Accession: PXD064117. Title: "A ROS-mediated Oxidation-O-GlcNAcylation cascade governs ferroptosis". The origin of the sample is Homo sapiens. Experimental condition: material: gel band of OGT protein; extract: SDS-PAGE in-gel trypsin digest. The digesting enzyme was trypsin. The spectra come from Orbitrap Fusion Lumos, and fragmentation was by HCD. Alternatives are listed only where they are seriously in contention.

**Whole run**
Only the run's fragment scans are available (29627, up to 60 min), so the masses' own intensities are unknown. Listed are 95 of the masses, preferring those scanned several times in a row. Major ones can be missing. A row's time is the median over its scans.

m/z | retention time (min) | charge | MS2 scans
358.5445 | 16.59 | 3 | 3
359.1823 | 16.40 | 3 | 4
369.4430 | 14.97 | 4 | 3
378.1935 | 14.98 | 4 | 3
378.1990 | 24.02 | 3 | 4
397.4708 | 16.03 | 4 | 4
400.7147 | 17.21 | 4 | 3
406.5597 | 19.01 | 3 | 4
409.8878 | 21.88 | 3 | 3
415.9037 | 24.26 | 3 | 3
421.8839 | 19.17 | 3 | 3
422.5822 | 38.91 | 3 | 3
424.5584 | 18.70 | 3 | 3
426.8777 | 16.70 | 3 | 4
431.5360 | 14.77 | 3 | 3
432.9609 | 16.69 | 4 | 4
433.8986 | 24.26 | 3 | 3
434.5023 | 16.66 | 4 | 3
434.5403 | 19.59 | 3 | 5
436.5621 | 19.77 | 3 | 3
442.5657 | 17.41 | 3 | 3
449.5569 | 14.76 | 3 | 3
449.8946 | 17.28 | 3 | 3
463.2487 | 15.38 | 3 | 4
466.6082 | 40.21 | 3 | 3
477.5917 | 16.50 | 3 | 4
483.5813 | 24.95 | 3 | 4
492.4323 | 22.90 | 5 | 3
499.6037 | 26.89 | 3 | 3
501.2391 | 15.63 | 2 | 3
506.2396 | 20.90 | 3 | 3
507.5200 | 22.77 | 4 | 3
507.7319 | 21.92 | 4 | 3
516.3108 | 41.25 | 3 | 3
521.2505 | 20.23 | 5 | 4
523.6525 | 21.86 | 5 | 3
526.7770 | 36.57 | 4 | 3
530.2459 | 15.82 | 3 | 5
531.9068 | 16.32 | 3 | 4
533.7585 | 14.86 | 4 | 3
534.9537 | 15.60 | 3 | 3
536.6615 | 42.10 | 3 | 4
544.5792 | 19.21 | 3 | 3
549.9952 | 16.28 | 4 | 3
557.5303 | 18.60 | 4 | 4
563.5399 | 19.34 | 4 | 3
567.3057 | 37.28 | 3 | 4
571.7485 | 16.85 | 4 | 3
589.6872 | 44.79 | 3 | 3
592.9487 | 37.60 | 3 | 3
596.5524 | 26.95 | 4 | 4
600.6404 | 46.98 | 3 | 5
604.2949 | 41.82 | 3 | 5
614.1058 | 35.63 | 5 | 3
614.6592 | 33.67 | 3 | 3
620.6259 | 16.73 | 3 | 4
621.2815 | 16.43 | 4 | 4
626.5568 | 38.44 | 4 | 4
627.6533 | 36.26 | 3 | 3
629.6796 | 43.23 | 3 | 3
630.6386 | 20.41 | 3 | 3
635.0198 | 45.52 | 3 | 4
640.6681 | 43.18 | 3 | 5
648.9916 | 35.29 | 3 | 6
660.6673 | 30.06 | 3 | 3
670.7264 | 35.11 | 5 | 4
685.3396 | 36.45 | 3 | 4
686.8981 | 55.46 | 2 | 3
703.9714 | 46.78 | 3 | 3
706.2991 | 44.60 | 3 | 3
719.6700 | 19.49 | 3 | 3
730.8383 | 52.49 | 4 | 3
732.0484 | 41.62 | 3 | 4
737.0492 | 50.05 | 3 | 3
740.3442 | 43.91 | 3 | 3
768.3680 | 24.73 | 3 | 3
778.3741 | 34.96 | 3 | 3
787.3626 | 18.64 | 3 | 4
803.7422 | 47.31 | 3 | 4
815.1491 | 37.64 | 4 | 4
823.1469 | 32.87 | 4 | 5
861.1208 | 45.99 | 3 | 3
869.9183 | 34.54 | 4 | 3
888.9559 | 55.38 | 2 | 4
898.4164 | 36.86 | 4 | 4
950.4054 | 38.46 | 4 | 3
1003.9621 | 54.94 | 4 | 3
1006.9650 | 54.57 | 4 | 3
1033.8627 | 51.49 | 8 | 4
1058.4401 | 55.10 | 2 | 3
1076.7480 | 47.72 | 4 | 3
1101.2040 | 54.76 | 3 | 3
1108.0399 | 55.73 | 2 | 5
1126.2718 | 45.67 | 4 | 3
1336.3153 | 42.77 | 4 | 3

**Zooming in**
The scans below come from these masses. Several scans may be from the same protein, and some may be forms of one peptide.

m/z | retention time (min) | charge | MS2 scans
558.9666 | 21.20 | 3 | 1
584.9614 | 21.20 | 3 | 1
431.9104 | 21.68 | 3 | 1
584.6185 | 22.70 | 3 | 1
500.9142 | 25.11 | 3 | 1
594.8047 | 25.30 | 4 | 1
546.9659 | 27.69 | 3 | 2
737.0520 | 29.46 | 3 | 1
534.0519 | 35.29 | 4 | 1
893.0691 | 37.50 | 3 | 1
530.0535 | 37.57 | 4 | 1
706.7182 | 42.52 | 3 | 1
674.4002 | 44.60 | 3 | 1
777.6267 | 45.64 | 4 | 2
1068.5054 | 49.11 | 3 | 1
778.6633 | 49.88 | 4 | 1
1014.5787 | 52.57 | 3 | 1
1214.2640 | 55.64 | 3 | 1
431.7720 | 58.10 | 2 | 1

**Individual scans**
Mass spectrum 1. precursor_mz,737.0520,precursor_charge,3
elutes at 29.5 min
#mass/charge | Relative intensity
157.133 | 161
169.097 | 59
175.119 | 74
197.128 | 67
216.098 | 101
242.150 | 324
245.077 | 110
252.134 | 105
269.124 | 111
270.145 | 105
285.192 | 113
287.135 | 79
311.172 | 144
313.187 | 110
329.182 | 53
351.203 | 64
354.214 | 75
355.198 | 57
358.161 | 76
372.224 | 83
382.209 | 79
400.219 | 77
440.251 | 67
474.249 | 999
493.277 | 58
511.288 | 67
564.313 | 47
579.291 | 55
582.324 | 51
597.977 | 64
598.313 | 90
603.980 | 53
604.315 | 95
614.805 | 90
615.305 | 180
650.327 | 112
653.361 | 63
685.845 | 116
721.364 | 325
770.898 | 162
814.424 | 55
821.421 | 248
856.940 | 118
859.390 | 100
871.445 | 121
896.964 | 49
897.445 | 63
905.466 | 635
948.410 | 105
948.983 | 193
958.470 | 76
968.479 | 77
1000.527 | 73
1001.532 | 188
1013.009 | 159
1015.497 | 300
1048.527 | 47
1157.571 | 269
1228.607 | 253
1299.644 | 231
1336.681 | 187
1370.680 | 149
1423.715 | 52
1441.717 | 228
Peaks accounted for: 175.119: y1 | 474.249: y4 | 814.424: y7 | 871.445: y8 | 958.470: y9 | 1015.497: y10 | 1157.571: y12 | 579.291: y12^2 | 1228.607: y13 | 614.805: y13^2 | 1299.644: y14 | 650.327: y14^2 | 1370.680: y15 | 685.845: y15^2 | 1441.717: y16 | 721.364: y16^2 | 770.898: y17^2 | 821.421: y18^2 | 856.940: y19^2 | 905.466: y20^2 | 948.983: y21^2 | 1013.009: y23^2 | 1048.527: y24^2 | 242.150: b3 | 313.187: b4 | 400.219: b5 | 1423.715: y16-H2O | 382.209: b5-H2O | 157.133: a2 | 285.192: a4 | 372.224: a5 | 169.097: internal-PA | 216.098: internal-GAS | 252.134: internal-PAT-H2O | 270.145: internal-PAT | 287.135: internal-AGAS | 440.251: internal-PATVA | 511.288: internal-PATVAA
Candidate peptides:
1) LAGASPATVAAAAAAGSGPKDPMAR 0.99

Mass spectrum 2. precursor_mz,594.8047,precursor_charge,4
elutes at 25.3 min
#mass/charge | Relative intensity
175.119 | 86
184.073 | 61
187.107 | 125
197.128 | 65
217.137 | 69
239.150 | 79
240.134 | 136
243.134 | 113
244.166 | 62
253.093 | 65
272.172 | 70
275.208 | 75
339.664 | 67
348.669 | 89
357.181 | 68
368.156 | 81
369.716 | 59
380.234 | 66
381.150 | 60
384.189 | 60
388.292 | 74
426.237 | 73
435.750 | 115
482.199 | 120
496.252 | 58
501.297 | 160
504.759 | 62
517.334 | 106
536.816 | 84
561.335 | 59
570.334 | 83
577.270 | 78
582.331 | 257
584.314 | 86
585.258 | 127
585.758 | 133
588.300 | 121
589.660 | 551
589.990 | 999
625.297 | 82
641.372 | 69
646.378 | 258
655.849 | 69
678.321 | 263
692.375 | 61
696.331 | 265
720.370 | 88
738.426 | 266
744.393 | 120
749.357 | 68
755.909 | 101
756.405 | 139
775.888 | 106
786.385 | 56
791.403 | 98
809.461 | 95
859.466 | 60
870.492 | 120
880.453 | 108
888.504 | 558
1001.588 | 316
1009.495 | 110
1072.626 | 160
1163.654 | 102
Peaks accounted for: 175.119: y1 | 272.172: y2 | 570.334: y5 | 641.372: y6 | 738.426: y7 | 369.716: y7^2 | 809.461: y8 | 1163.654: y11 | 582.331: y11^2 | 655.849: y12^2 | 720.370: y13^2 | 253.093: b2 | 381.150: b3 | 482.199: b4 | 696.331: b6 | 348.669: b6^2 | 775.888: y14-NH3^2 | 577.270: b5-H2O | 678.321: b6-H2O | 339.664: b6-H2O^2 | 791.403: b7-H2O | 240.134: internal-APA | 426.237: internal-PEKA
Candidate peptides:
1) DHQTITIQEM[+15.9949]PEKAPAGQLPR 0.99
Probable co-eluting peptide: QKQQEAALELEELKK/3 at m/z 595.66, with 275.208: y2 | 388.292: y3 | 517.334: y4 | 646.378: y5 | 888.504: y7 | 1001.588: y8 | 1072.626: y9

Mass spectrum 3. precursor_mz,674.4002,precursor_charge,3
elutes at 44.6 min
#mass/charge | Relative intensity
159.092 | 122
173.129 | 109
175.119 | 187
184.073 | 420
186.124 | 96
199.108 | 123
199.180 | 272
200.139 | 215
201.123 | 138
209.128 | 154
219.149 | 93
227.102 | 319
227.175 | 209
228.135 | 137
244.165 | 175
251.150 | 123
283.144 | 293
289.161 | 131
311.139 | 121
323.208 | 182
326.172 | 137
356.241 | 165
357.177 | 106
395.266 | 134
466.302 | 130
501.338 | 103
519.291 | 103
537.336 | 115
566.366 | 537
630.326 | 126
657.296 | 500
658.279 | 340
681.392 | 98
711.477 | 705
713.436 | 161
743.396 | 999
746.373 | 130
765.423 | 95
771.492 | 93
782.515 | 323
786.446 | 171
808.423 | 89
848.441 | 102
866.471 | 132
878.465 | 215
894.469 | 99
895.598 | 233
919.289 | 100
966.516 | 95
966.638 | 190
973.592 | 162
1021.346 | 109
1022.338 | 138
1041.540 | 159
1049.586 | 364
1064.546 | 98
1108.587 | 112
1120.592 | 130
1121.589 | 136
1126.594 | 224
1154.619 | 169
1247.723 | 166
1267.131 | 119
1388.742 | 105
Peaks accounted for: 501.338: y5 | 711.477: y7 | 356.241: y7^2 | 782.515: y8 | 895.598: y9 | 966.638: y10 | 200.139: b2 | 630.326: b6 | 1126.594: b12 | 966.516: b10-H2O | 1108.587: b12-H2O | 395.266: internal-IAPI | 466.302: internal-PIIAA
Candidate peptides:
1) AKEMGLPVGTAAIAPIIAAVK 0.90

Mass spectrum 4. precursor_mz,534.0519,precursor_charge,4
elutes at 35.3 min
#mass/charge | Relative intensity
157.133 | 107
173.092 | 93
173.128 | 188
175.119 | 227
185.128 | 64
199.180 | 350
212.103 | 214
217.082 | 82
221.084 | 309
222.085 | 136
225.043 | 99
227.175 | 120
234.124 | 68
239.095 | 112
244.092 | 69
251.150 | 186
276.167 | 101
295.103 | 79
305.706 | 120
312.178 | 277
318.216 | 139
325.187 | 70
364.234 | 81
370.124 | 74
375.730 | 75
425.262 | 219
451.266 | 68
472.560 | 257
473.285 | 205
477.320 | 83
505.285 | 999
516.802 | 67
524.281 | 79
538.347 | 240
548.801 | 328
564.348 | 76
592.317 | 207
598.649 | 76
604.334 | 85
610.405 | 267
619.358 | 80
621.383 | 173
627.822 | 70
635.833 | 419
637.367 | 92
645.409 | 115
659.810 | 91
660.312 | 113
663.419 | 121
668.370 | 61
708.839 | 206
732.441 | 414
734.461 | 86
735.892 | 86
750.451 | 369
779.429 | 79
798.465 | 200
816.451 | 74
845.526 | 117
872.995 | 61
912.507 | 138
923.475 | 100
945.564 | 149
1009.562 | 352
Peaks accounted for: 175.119: y1 | 312.178: y2 | 425.262: y3 | 538.347: y4 | 798.465: y6 | 912.507: y7 | 1009.562: y8 | 505.285: y8^2 | 548.801: y9^2 | 592.317: y10^2 | 635.833: y11^2 | 735.892: y13^2 | 598.649: y16^3 | 227.175: b2 | 477.320: b4 | 564.348: b5 | 663.419: b6 | 750.451: b7 | 375.730: b7^2 | 668.370: b13^2 | 621.383: y5-CH4SO | 945.564: y8-CH4SO | 473.285: y8-CH4SO^2 | 516.802: y9-CH4SO^2 | 645.409: b6-H2O | 732.441: b7-H2O | 845.526: b8-H2O | 199.180: a2 | 212.103: internal-PN | 251.150: internal-IH | 325.187: internal-PNI | 364.234: internal-LIH | 451.266: internal-LIHS
Candidate peptides:
1) ILIHSVSLSSSPNIM[+15.9949]LLHR 0.99

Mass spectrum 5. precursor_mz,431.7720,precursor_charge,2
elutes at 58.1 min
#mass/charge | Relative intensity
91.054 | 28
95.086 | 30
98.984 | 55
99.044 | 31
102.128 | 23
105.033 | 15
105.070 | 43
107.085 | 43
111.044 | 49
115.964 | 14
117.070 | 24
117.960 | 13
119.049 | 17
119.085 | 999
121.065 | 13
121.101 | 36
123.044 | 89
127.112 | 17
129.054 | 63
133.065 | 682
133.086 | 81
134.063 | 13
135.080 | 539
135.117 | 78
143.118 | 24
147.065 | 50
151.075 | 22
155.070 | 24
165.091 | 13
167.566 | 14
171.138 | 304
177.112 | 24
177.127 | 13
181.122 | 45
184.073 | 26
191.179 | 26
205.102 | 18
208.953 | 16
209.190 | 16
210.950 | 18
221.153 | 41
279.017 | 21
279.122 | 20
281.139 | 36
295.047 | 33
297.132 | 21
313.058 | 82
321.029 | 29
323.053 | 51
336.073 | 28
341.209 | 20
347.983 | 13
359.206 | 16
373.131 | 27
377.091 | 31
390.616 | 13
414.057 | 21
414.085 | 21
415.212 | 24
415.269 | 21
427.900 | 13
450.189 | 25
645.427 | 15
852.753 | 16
Peaks accounted for: 415.269: b4 | 359.206: y7-NH3^2
Candidate peptides:
1) KKASLTSK 0.60

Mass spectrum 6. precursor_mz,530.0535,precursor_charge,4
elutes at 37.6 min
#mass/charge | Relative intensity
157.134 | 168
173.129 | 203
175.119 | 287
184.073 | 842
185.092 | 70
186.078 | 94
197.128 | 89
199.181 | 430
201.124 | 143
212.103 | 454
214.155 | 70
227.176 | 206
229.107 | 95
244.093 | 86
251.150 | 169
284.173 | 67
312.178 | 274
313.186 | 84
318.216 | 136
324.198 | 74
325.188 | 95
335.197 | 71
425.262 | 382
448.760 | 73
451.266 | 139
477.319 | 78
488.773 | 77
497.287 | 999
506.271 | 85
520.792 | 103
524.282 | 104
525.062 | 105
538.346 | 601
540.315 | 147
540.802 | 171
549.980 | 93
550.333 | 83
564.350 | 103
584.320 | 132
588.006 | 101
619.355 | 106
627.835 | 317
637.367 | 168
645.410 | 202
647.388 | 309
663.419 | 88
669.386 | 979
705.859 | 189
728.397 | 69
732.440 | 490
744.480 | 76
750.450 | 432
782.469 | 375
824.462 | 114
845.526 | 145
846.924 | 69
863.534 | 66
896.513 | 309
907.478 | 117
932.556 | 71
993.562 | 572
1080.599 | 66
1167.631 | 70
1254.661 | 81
Compared with scan 4, this peptide measures about 15.99 Da lighter. Recurring here: that scan's b4, b5, b6, b7, y1, y2, y3 and y4. Moved by the same mass, divided by the ion's charge: scan 4's y6 to 782.469, y7 to 896.513, y8 to 993.562, y8^2 to 497.287, y9^2 to 540.802.
Peaks accounted for: 175.119: y1 | 312.178: y2 | 425.262: y3 | 538.346: y4 | 669.386: y5 | 335.197: y5^2 | 782.469: y6 | 896.513: y7 | 448.760: y7^2 | 993.562: y8 | 497.287: y8^2 | 1080.599: y9 | 540.802: y9^2 | 1167.631: y10 | 584.320: y10^2 | 1254.661: y11 | 627.835: y11^2 | 227.176: b2 | 477.319: b4 | 564.350: b5 | 663.419: b6 | 750.450: b7 | 863.534: b8 | 488.773: y8-NH3^2 | 645.410: b6-H2O | 732.440: b7-H2O | 845.526: b8-H2O | 932.556: b9-H2O | 199.181: a2 | 173.129: internal-SL-CO | 185.092: internal-SP | 201.124: internal-SL | 212.103: internal-PN | 251.150: internal-IH | 325.188: internal-PNI | 451.266: internal-LIHS
Candidate peptides:
1) ILIHSVSLSSSPNIMLLHR 0.99

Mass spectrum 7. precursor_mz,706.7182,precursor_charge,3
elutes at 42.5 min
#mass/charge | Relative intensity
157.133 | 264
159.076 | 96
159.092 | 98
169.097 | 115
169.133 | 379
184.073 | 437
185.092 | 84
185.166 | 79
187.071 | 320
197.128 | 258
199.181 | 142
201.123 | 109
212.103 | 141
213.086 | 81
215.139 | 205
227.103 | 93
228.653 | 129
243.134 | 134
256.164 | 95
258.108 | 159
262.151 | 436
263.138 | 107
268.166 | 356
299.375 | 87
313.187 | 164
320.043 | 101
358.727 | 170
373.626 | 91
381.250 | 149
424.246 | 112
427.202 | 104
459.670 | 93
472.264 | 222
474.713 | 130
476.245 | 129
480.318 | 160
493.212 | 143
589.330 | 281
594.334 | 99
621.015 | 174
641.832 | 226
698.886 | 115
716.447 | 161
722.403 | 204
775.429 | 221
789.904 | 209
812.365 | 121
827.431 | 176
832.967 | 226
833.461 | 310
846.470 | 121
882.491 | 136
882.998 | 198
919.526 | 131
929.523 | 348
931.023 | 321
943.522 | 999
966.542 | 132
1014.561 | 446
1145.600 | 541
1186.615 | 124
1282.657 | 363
Peaks accounted for: 262.151: y2 | 476.245: y4 | 589.330: y5 | 775.429: y7 | 846.470: y8 | 943.522: y9 | 472.264: y9^2 | 1014.561: y10 | 1145.600: y11 | 1282.657: y12 | 641.832: y12^2 | 832.967: y16^2 | 882.491: y17^2 | 931.023: y18^2 | 621.015: y18^3 | 966.542: y19^2 | 187.071: b2 | 258.108: b3 | 159.076: a2 | 169.097: internal-AP | 169.133: internal-PV-CO | 197.128: internal-PV | 268.166: internal-APV | 381.250: internal-PVAL | 480.318: internal-PVALV | 833.461: y16^2+i | 882.998: y17^2+i
Candidate peptides:
1) ADAPVALVVHMAPASVLVDSR 0.99

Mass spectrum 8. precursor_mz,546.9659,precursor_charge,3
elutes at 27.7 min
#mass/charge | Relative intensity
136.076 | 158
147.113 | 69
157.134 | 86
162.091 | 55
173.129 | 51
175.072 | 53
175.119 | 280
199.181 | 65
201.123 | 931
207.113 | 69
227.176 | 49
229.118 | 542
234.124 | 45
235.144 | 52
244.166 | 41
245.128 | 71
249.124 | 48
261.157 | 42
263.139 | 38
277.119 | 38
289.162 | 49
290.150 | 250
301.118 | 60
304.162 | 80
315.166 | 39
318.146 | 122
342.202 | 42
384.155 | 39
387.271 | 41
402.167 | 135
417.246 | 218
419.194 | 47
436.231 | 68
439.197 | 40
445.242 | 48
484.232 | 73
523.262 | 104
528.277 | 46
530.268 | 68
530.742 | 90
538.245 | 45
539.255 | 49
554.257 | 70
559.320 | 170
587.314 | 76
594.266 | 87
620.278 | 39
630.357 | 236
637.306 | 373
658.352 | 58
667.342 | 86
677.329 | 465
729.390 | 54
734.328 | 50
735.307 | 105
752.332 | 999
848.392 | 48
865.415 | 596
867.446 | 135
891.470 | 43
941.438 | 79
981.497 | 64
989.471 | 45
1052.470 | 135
Relative to scan 1, the neutral mass is about 570.26 Da lighter. Moved by the same mass: scan 1's y7 to 244.166 (y2 here), y10 to 445.242 (y5 here), y12 to 587.314 (y7 here), y13 to 658.352 (y8 here), y14 to 729.390 (y9 here).
Peaks accounted for: 147.113: y1 | 244.166: y2 | 445.242: y5 | 587.314: y7 | 658.352: y8 | 729.390: y9 | 436.231: y11^2 | 157.134: a2
Candidate peptides:
1) LAGASPATVAAAAAAGSGPK 0.90

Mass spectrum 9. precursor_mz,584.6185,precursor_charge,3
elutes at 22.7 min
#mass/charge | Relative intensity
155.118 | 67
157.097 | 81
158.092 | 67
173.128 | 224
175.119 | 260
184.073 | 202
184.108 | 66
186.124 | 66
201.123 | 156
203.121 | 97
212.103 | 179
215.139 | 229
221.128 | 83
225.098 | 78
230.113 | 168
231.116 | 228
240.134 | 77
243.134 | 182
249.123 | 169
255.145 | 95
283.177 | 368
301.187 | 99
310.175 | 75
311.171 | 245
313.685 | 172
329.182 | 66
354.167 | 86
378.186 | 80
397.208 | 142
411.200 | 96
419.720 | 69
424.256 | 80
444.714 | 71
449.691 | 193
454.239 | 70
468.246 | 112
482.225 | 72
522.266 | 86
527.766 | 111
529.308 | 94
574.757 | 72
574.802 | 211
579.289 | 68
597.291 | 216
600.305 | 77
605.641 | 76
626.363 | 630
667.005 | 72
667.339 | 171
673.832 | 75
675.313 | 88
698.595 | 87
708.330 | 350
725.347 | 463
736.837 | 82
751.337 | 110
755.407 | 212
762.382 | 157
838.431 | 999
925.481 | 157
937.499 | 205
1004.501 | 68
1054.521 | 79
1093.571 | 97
Peaks accounted for: 175.119: y1 | 529.308: y5 | 626.363: y6 | 313.685: y6^2 | 755.407: y7 | 225.098: b2 | 411.200: b4 | 751.337: b7 | 449.691: b8^2 | 158.092: y1-NH3 | 708.330: b13-H2O^2
Candidate peptides:
1) SHSVPENM[+15.9949]VEPPLSGR 0.99

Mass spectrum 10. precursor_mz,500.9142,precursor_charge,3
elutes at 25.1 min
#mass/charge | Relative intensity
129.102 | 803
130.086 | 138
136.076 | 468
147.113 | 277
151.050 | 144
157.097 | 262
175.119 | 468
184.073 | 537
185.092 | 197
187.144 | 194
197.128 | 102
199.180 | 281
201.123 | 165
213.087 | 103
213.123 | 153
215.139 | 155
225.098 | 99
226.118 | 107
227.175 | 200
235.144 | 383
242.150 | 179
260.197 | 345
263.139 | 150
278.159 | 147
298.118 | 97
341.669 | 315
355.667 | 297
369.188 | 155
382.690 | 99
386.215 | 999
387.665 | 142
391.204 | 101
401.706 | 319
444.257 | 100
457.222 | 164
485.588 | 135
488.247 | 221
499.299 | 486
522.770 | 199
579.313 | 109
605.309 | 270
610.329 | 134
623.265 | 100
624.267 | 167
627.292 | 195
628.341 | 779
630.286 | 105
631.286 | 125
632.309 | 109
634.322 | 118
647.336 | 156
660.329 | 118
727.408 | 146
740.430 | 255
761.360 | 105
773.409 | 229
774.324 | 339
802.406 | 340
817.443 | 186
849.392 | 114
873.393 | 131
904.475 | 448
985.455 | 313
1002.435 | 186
Peaks accounted for: 175.119: y1 | 386.215: y3 | 499.299: y4 | 628.341: y5 | 727.408: y6 | 627.292: b5 | 774.324: b6 | 387.665: b6^2 | 873.393: b7 | 1002.435: b8 | 369.188: y3-NH3 | 610.329: y5-H2O
Candidate peptides:
1) FLHDNM[+15.9949]VEIPNR 0.99

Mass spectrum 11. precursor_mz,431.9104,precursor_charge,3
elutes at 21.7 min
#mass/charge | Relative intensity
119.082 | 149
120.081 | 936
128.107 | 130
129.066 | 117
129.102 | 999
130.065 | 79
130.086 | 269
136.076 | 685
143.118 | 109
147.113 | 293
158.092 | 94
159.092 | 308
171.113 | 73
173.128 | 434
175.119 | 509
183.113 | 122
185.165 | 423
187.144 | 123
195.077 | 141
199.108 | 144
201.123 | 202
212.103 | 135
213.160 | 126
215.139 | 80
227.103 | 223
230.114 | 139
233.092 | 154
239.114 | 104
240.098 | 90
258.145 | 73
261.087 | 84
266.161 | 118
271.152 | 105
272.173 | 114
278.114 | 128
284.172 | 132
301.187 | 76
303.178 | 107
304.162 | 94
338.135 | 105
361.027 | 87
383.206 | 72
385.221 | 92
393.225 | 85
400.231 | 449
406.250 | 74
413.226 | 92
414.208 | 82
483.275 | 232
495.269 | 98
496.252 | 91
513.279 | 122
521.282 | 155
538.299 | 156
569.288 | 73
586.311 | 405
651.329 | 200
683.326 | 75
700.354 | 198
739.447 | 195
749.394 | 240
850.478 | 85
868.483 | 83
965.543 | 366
Peaks accounted for: 147.113: y1 | 284.172: y2 | 385.221: y3 | 513.279: y4 | 739.447: y6 | 868.483: y7 | 965.543: y8 | 483.275: y8^2 | 201.123: b2 | 129.102: y1-H2O | 130.086: y1-NH3 | 266.161: y2-H2O | 495.269: y4-H2O | 496.252: y4-NH3 | 850.478: y7-H2O | 538.299: y9-H2O^2 | 183.113: b2-H2O | 173.128: a2 | 301.187: a3
Candidate peptides:
1) VTQPELIQTHK 0.99

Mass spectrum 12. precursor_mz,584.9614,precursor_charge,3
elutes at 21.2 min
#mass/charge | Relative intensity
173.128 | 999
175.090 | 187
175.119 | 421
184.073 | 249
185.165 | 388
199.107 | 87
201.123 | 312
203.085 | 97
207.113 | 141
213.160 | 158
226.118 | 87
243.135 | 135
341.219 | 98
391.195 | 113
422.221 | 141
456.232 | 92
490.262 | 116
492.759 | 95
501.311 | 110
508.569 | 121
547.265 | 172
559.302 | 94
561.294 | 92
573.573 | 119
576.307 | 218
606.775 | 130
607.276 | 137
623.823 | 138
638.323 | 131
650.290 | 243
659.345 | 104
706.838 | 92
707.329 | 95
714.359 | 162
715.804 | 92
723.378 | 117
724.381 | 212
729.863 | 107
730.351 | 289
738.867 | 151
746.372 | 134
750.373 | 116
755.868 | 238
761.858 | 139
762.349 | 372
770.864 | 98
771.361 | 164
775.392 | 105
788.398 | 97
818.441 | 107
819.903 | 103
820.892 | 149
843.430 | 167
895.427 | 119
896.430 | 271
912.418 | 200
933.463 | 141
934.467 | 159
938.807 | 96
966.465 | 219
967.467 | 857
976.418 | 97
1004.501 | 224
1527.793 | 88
Peaks accounted for: 175.119: y1 | 391.195: y3 | 490.262: y4 | 714.359: y6 | 976.418: y8 | 606.775: y10^2 | 650.290: y11^2 | 706.838: y12^2 | 770.864: y13^2 | 547.265: y14^3 | 213.160: b2 | 341.219: b3 | 912.418: y8-CH4SO | 738.867: y13-CH4SO^2 | 761.858: y13-H2O^2 | 762.349: y13-NH3^2 | 185.165: a2 | 607.276: y10^2+i | 771.361: y13^2+i
Candidate peptides:
1) IVQLSHVM[+15.9949]DSHVSER 0.99

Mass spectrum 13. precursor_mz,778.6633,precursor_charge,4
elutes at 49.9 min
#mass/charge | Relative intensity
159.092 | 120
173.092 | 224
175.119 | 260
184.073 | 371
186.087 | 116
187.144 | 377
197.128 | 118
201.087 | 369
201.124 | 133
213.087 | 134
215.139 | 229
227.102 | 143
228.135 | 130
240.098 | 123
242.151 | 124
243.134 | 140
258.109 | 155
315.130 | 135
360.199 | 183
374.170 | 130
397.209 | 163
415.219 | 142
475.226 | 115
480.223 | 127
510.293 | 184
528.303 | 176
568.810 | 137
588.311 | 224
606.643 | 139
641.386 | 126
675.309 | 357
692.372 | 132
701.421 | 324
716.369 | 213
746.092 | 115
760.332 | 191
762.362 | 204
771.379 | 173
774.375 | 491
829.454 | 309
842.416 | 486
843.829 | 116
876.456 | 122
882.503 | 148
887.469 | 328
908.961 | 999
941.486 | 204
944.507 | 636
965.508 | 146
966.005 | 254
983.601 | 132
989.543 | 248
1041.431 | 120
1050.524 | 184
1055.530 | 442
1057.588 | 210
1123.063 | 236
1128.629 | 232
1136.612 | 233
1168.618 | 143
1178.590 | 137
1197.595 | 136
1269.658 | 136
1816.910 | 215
Peaks accounted for: 701.421: y6 | 944.507: y9 | 1057.588: y10 | 1128.629: y11 | 1816.910: y16 | 908.961: y16^2 | 965.508: y17^2 | 201.087: b2 | 415.219: b4 | 528.303: b5 | 641.386: b6 | 397.209: b4-H2O | 510.293: b5-H2O | 173.092: a2 | 228.135: internal-LGG | 242.151: internal-ALG | 315.130: internal-GQE | 374.170: internal-PEF | 760.332: internal-PEFWEA | 159.092: immonium W | 966.005: y17^2+i
Candidate peptides:
1) AEITLLVQGQELPEFWEALGGEPSEIKK 0.90

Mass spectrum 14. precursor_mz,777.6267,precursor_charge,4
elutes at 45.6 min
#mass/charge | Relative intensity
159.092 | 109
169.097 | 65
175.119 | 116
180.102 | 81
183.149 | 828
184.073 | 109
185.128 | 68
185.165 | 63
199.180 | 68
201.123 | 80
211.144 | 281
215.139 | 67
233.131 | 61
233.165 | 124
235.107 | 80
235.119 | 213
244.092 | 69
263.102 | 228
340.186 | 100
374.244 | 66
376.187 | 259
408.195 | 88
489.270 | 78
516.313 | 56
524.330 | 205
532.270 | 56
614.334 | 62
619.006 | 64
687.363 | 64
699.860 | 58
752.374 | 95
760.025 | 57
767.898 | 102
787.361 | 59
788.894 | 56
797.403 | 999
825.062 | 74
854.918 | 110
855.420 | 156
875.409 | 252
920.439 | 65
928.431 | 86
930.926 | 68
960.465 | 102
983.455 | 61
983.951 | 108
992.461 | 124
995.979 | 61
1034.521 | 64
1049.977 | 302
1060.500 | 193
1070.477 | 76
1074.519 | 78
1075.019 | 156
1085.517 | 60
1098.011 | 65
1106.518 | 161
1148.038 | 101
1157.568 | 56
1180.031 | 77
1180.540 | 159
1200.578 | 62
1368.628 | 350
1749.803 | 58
Peaks accounted for: 175.119: y1 | 524.330: y4 | 797.403: y13^2 | 854.918: y14^2 | 928.431: y15^2 | 992.461: y16^2 | 1049.977: y17^2 | 1106.518: y18^2 | 1180.031: y19^2 | 263.102: b2 | 376.187: b3 | 489.270: b4 | 788.894: y13-NH3^2 | 960.465: y16-CH4SO^2 | 983.455: y16-H2O^2 | 983.951: y16-NH3^2 | 1074.519: y18-CH4SO^2 | 1098.011: y18-NH3^2 | 1148.038: y19-CH4SO^2 | 235.107: a2 | 374.244: internal-LLF | 408.195: internal-FIM[+15.9949] | 855.420: y14^2+i | 1075.019: y18-CH4SO^2+i | 1180.540: y19^2+i
Candidate peptides:
1) FDLLFIM[+15.9949]LDQM[+15.9949]DPEQDREISDHVLR 0.99

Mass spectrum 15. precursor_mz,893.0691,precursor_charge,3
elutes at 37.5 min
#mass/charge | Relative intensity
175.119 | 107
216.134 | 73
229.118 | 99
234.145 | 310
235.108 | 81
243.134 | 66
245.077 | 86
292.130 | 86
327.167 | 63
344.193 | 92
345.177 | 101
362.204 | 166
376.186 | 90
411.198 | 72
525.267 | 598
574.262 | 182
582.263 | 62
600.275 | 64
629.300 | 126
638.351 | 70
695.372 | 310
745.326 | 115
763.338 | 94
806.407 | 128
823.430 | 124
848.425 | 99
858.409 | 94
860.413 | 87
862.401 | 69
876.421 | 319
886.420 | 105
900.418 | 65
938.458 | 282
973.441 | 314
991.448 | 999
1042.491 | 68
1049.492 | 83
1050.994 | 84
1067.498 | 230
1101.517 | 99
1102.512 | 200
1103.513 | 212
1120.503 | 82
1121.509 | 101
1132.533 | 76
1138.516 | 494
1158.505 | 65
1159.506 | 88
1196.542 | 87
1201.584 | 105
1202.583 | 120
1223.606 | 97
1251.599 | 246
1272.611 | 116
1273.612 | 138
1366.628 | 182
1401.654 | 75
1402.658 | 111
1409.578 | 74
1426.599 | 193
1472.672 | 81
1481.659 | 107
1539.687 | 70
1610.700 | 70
Peaks accounted for: 234.145: y2 | 362.204: y3 | 525.267: y4 | 638.351: y5 | 695.372: y6 | 823.430: y7 | 938.458: y8 | 1067.498: y9 | 1196.542: y10 | 1426.599: y12 | 1539.687: y13 | 600.275: b5 | 763.338: b6 | 876.421: b7 | 991.448: b8 | 1138.516: b9 | 1251.599: b10 | 1366.628: b11 | 1481.659: b12 | 1610.700: b13 | 1158.505: b19^2 | 216.134: y2-H2O | 344.193: y3-H2O | 345.177: y3-NH3 | 806.407: y7-NH3 | 1049.492: y9-H2O | 1409.578: y12-NH3 | 582.263: b5-H2O | 292.130: b5-NH3^2 | 745.326: b6-H2O | 858.409: b7-H2O | 973.441: b8-H2O | 1120.503: b9-H2O | 848.425: a7 | 1223.606: a10 | 229.118: internal-LD | 245.077: internal-DE | 376.186: internal-LDF | 1121.509: b9-H2O+i
Candidate peptides:
1) EAQRDYLDFLDDEEDQGIYQSK 0.99

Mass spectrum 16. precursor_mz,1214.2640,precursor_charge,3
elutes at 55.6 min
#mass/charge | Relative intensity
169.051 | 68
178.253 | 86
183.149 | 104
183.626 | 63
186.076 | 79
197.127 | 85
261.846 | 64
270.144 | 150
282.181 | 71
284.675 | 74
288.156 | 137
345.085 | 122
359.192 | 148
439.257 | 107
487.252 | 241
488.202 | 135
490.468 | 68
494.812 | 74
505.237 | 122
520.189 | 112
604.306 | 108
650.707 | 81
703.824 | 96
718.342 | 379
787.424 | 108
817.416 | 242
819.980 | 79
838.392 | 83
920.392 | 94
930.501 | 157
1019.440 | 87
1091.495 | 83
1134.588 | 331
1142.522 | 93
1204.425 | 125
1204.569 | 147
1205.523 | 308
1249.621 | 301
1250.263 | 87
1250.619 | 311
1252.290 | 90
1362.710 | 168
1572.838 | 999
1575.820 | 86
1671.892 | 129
Peaks accounted for: 505.237: y4 | 604.306: y5 | 718.342: y6 | 817.416: y7 | 930.501: y8 | 1134.588: y10 | 1249.621: y11 | 1362.710: y12 | 1572.838: y14 | 1671.892: y15 | 288.156: b3 | 359.192: b4 | 487.252: b5 | 1204.569: b11 | 270.144: b3-H2O | 197.127: internal-VP | 439.257: internal-PLLD | 520.189: internal-PQM[+15.9949]M[+15.9949] | 1250.619: y11+i
Candidate peptides:
1) SSLAQPQM[+15.9949]M[+15.9949]VVSDVADMFVPLLDGFLVNVNESR 0.80
2) SSLAQPQMM[+15.9949]VVSDVADM[+15.9949]FVPLLDGFLVNVNESR 0.05

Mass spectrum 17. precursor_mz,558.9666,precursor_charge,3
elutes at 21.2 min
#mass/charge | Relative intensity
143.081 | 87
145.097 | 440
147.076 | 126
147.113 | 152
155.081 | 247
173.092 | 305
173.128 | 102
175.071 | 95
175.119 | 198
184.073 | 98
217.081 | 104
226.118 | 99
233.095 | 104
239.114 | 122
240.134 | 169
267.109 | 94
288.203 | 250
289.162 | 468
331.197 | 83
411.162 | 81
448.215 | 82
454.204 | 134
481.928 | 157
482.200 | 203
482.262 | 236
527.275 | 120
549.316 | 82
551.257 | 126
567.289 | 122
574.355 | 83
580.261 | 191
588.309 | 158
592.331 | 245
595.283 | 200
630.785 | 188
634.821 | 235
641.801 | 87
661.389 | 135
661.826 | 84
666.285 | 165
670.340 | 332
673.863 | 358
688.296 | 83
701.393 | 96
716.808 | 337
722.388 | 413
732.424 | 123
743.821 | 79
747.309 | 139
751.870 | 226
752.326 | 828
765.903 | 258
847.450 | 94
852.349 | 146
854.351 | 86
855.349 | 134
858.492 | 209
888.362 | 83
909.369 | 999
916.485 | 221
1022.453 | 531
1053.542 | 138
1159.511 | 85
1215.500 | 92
Peaks accounted for: 175.119: y1 | 288.203: y2 | 592.331: y11^2 | 673.863: y12^2 | 722.388: y13^2 | 481.928: y13^3 | 765.903: y14^2 | 143.081: b2 | 688.296: b7-NH3 | 482.262: y13^3+i
Candidate peptides:
1) AASPYSQRPASPTAIR as its M+2 isotope 0.90

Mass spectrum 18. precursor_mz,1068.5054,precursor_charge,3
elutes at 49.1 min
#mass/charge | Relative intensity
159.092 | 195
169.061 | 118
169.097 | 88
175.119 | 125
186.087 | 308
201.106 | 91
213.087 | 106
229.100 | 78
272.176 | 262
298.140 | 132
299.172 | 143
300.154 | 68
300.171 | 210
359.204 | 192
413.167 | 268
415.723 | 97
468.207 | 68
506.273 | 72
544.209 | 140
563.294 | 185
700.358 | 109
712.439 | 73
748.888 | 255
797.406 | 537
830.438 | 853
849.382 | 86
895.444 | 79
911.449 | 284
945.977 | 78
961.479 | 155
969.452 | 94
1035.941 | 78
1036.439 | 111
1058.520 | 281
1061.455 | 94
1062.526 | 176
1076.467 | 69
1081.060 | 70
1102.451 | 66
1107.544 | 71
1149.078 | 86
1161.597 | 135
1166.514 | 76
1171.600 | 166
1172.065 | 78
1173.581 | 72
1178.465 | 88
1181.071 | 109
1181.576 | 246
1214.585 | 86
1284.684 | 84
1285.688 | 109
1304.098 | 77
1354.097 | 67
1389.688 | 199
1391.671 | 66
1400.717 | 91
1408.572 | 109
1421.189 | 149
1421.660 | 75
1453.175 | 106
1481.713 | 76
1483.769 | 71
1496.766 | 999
Peaks accounted for: 175.119: y1 | 359.204: y3 | 506.273: y4 | 563.294: y5 | 700.358: y6 | 797.406: y7 | 911.449: y8 | 1058.520: y9 | 1171.600: y10 | 1284.684: y11 | 1496.766: y13 | 748.888: y13^2 | 1181.071: y21^2 | 1304.098: y23^2 | 300.171: b2 | 1149.078: y21-CH4SO^2 | 1172.065: y21-H2O^2 | 272.176: a2 | 169.097: internal-PA | 201.106: internal-MP-CO | 213.087: internal-PD | 229.100: internal-MP | 298.140: internal-PAE | 413.167: internal-PAED | 544.209: internal-PAEDM | 159.092: immonium W | 1181.576: y21^2+i | 1285.688: y11+i
Candidate peptides:
1) LWPAEDMPFTESGM[+15.9949]VPDILFNPHGFPSR 0.90
2) LWPAEDM[+15.9949]PFTESGMVPDILFNPHGFPSR 0.05

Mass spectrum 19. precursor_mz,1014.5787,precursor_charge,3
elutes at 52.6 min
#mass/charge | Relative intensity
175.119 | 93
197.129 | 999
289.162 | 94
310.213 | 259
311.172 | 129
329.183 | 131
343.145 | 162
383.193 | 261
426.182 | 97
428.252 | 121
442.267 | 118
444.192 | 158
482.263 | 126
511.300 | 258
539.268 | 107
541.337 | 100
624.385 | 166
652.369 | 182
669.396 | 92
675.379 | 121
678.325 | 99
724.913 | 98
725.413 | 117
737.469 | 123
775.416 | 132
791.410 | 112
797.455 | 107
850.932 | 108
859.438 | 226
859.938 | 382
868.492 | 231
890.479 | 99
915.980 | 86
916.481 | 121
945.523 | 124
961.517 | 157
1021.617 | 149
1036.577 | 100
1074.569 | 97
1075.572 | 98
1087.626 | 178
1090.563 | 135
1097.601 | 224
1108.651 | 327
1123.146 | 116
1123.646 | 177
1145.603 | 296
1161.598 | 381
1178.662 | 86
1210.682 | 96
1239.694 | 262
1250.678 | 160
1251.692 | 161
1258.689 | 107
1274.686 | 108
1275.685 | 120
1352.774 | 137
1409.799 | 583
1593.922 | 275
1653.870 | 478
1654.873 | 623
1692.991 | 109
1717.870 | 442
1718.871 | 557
Peaks accounted for: 511.300: y4 | 624.385: y5 | 737.469: y6 | 1021.617: y9 | 1108.651: y10 | 1239.694: y11 | 1352.774: y12 | 1409.799: y13 | 1593.922: y15 | 1692.991: y16 | 1087.626: y21^2 | 1123.146: y22^2 | 428.252: b5 | 541.337: b6 | 669.396: b7 | 797.455: b8 | 868.492: b9 | 1036.577: b11 | 1250.678: b13 | 1178.662: y23-NH3^2 | 652.369: b7-NH3 | 329.183: internal-GVTA | 383.193: internal-PAVD | 482.263: internal-PAVDV | 1123.646: y22^2+i | 1251.692: b13+i
Candidate peptides:
1) VGVTALQQAPAVDVVAIGLMSGQVIIHNIK 0.99

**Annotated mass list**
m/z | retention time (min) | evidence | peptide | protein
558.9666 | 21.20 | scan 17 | AASPYSQRPASPTAIR as its M+2 isotope | PKP4
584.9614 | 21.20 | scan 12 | IVQLSHVM[+15.9949]DSHVSER | PLEKHG3
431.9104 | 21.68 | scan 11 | VTQPELIQTHK | BAP1
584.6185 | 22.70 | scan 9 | SHSVPENM[+15.9949]VEPPLSGR | PLEKHG3
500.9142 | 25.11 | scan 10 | FLHDNM[+15.9949]VEIPNR | LIG3
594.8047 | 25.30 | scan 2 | DHQTITIQEM[+15.9949]PEKAPAGQLPR | MCM3
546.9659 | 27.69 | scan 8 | LAGASPATVAAAAAAGSGPK | FLII
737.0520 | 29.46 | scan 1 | LAGASPATVAAAAAAGSGPKDPMAR | FLII
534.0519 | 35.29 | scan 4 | ILIHSVSLSSSPNIM[+15.9949]LLHR | WDR36
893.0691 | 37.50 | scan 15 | EAQRDYLDFLDDEEDQGIYQSK | MCM3
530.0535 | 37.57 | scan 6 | ILIHSVSLSSSPNIMLLHR | WDR36
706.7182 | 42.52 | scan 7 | ADAPVALVVHMAPASVLVDSR | ELAC2
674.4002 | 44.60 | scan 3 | AKEMGLPVGTAAIAPIIAAVK | ELAC2
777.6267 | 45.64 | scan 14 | FDLLFIM[+15.9949]LDQM[+15.9949]DPEQDREISDHVLR | MCM3
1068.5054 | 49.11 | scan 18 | LWPAEDMPFTESGM[+15.9949]VPDILFNPHGFPSR (site uncertain) | POLR1B
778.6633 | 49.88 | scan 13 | AEITLLVQGQELPEFWEALGGEPSEIKK | FLII
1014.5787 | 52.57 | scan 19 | VGVTALQQAPAVDVVAIGLMSGQVIIHNIK | WDR36
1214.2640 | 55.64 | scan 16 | SSLAQPQM[+15.9949]M[+15.9949]VVSDVADMFVPLLDGFLVNVNESR (site uncertain) | SEC24C
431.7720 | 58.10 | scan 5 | KKASLTSK (uncertain) | UBAP2L, if the peptide is right

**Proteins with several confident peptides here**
- Scans 1, 8 and 13: 3 peptides of Protein flightless-1 homolog (FLII, Q13045). These scans cover residues 402-426 and 688-715 of its 1269 residues.
- Scans 2, 14 and 15: 3 peptides of DNA replication licensing factor MCM3 (MCM3, P25205). These scans cover residues 14-35, 195-215 and 479-503 of its 808 residues.
- Scans 3 and 7: 2 peptides of Zinc phosphodiesterase ELAC protein 2 (ELAC2, Q9BQ52). These scans cover residues 259-279 and 333-353 of its 826 residues.
- Scans 4, 6 and 19: 2 peptides of WD repeat-containing protein 36 (WDR36, Q8NI36). These scans cover residues 192-221 and 516-534 of its 895 residues.
- Scans 9 and 12: 2 peptides of Pleckstrin homology domain-containing family G member 3 (PLEKHG3, A1L390). These scans cover residues 907-921 and 1079-1094 of its 1219 residues.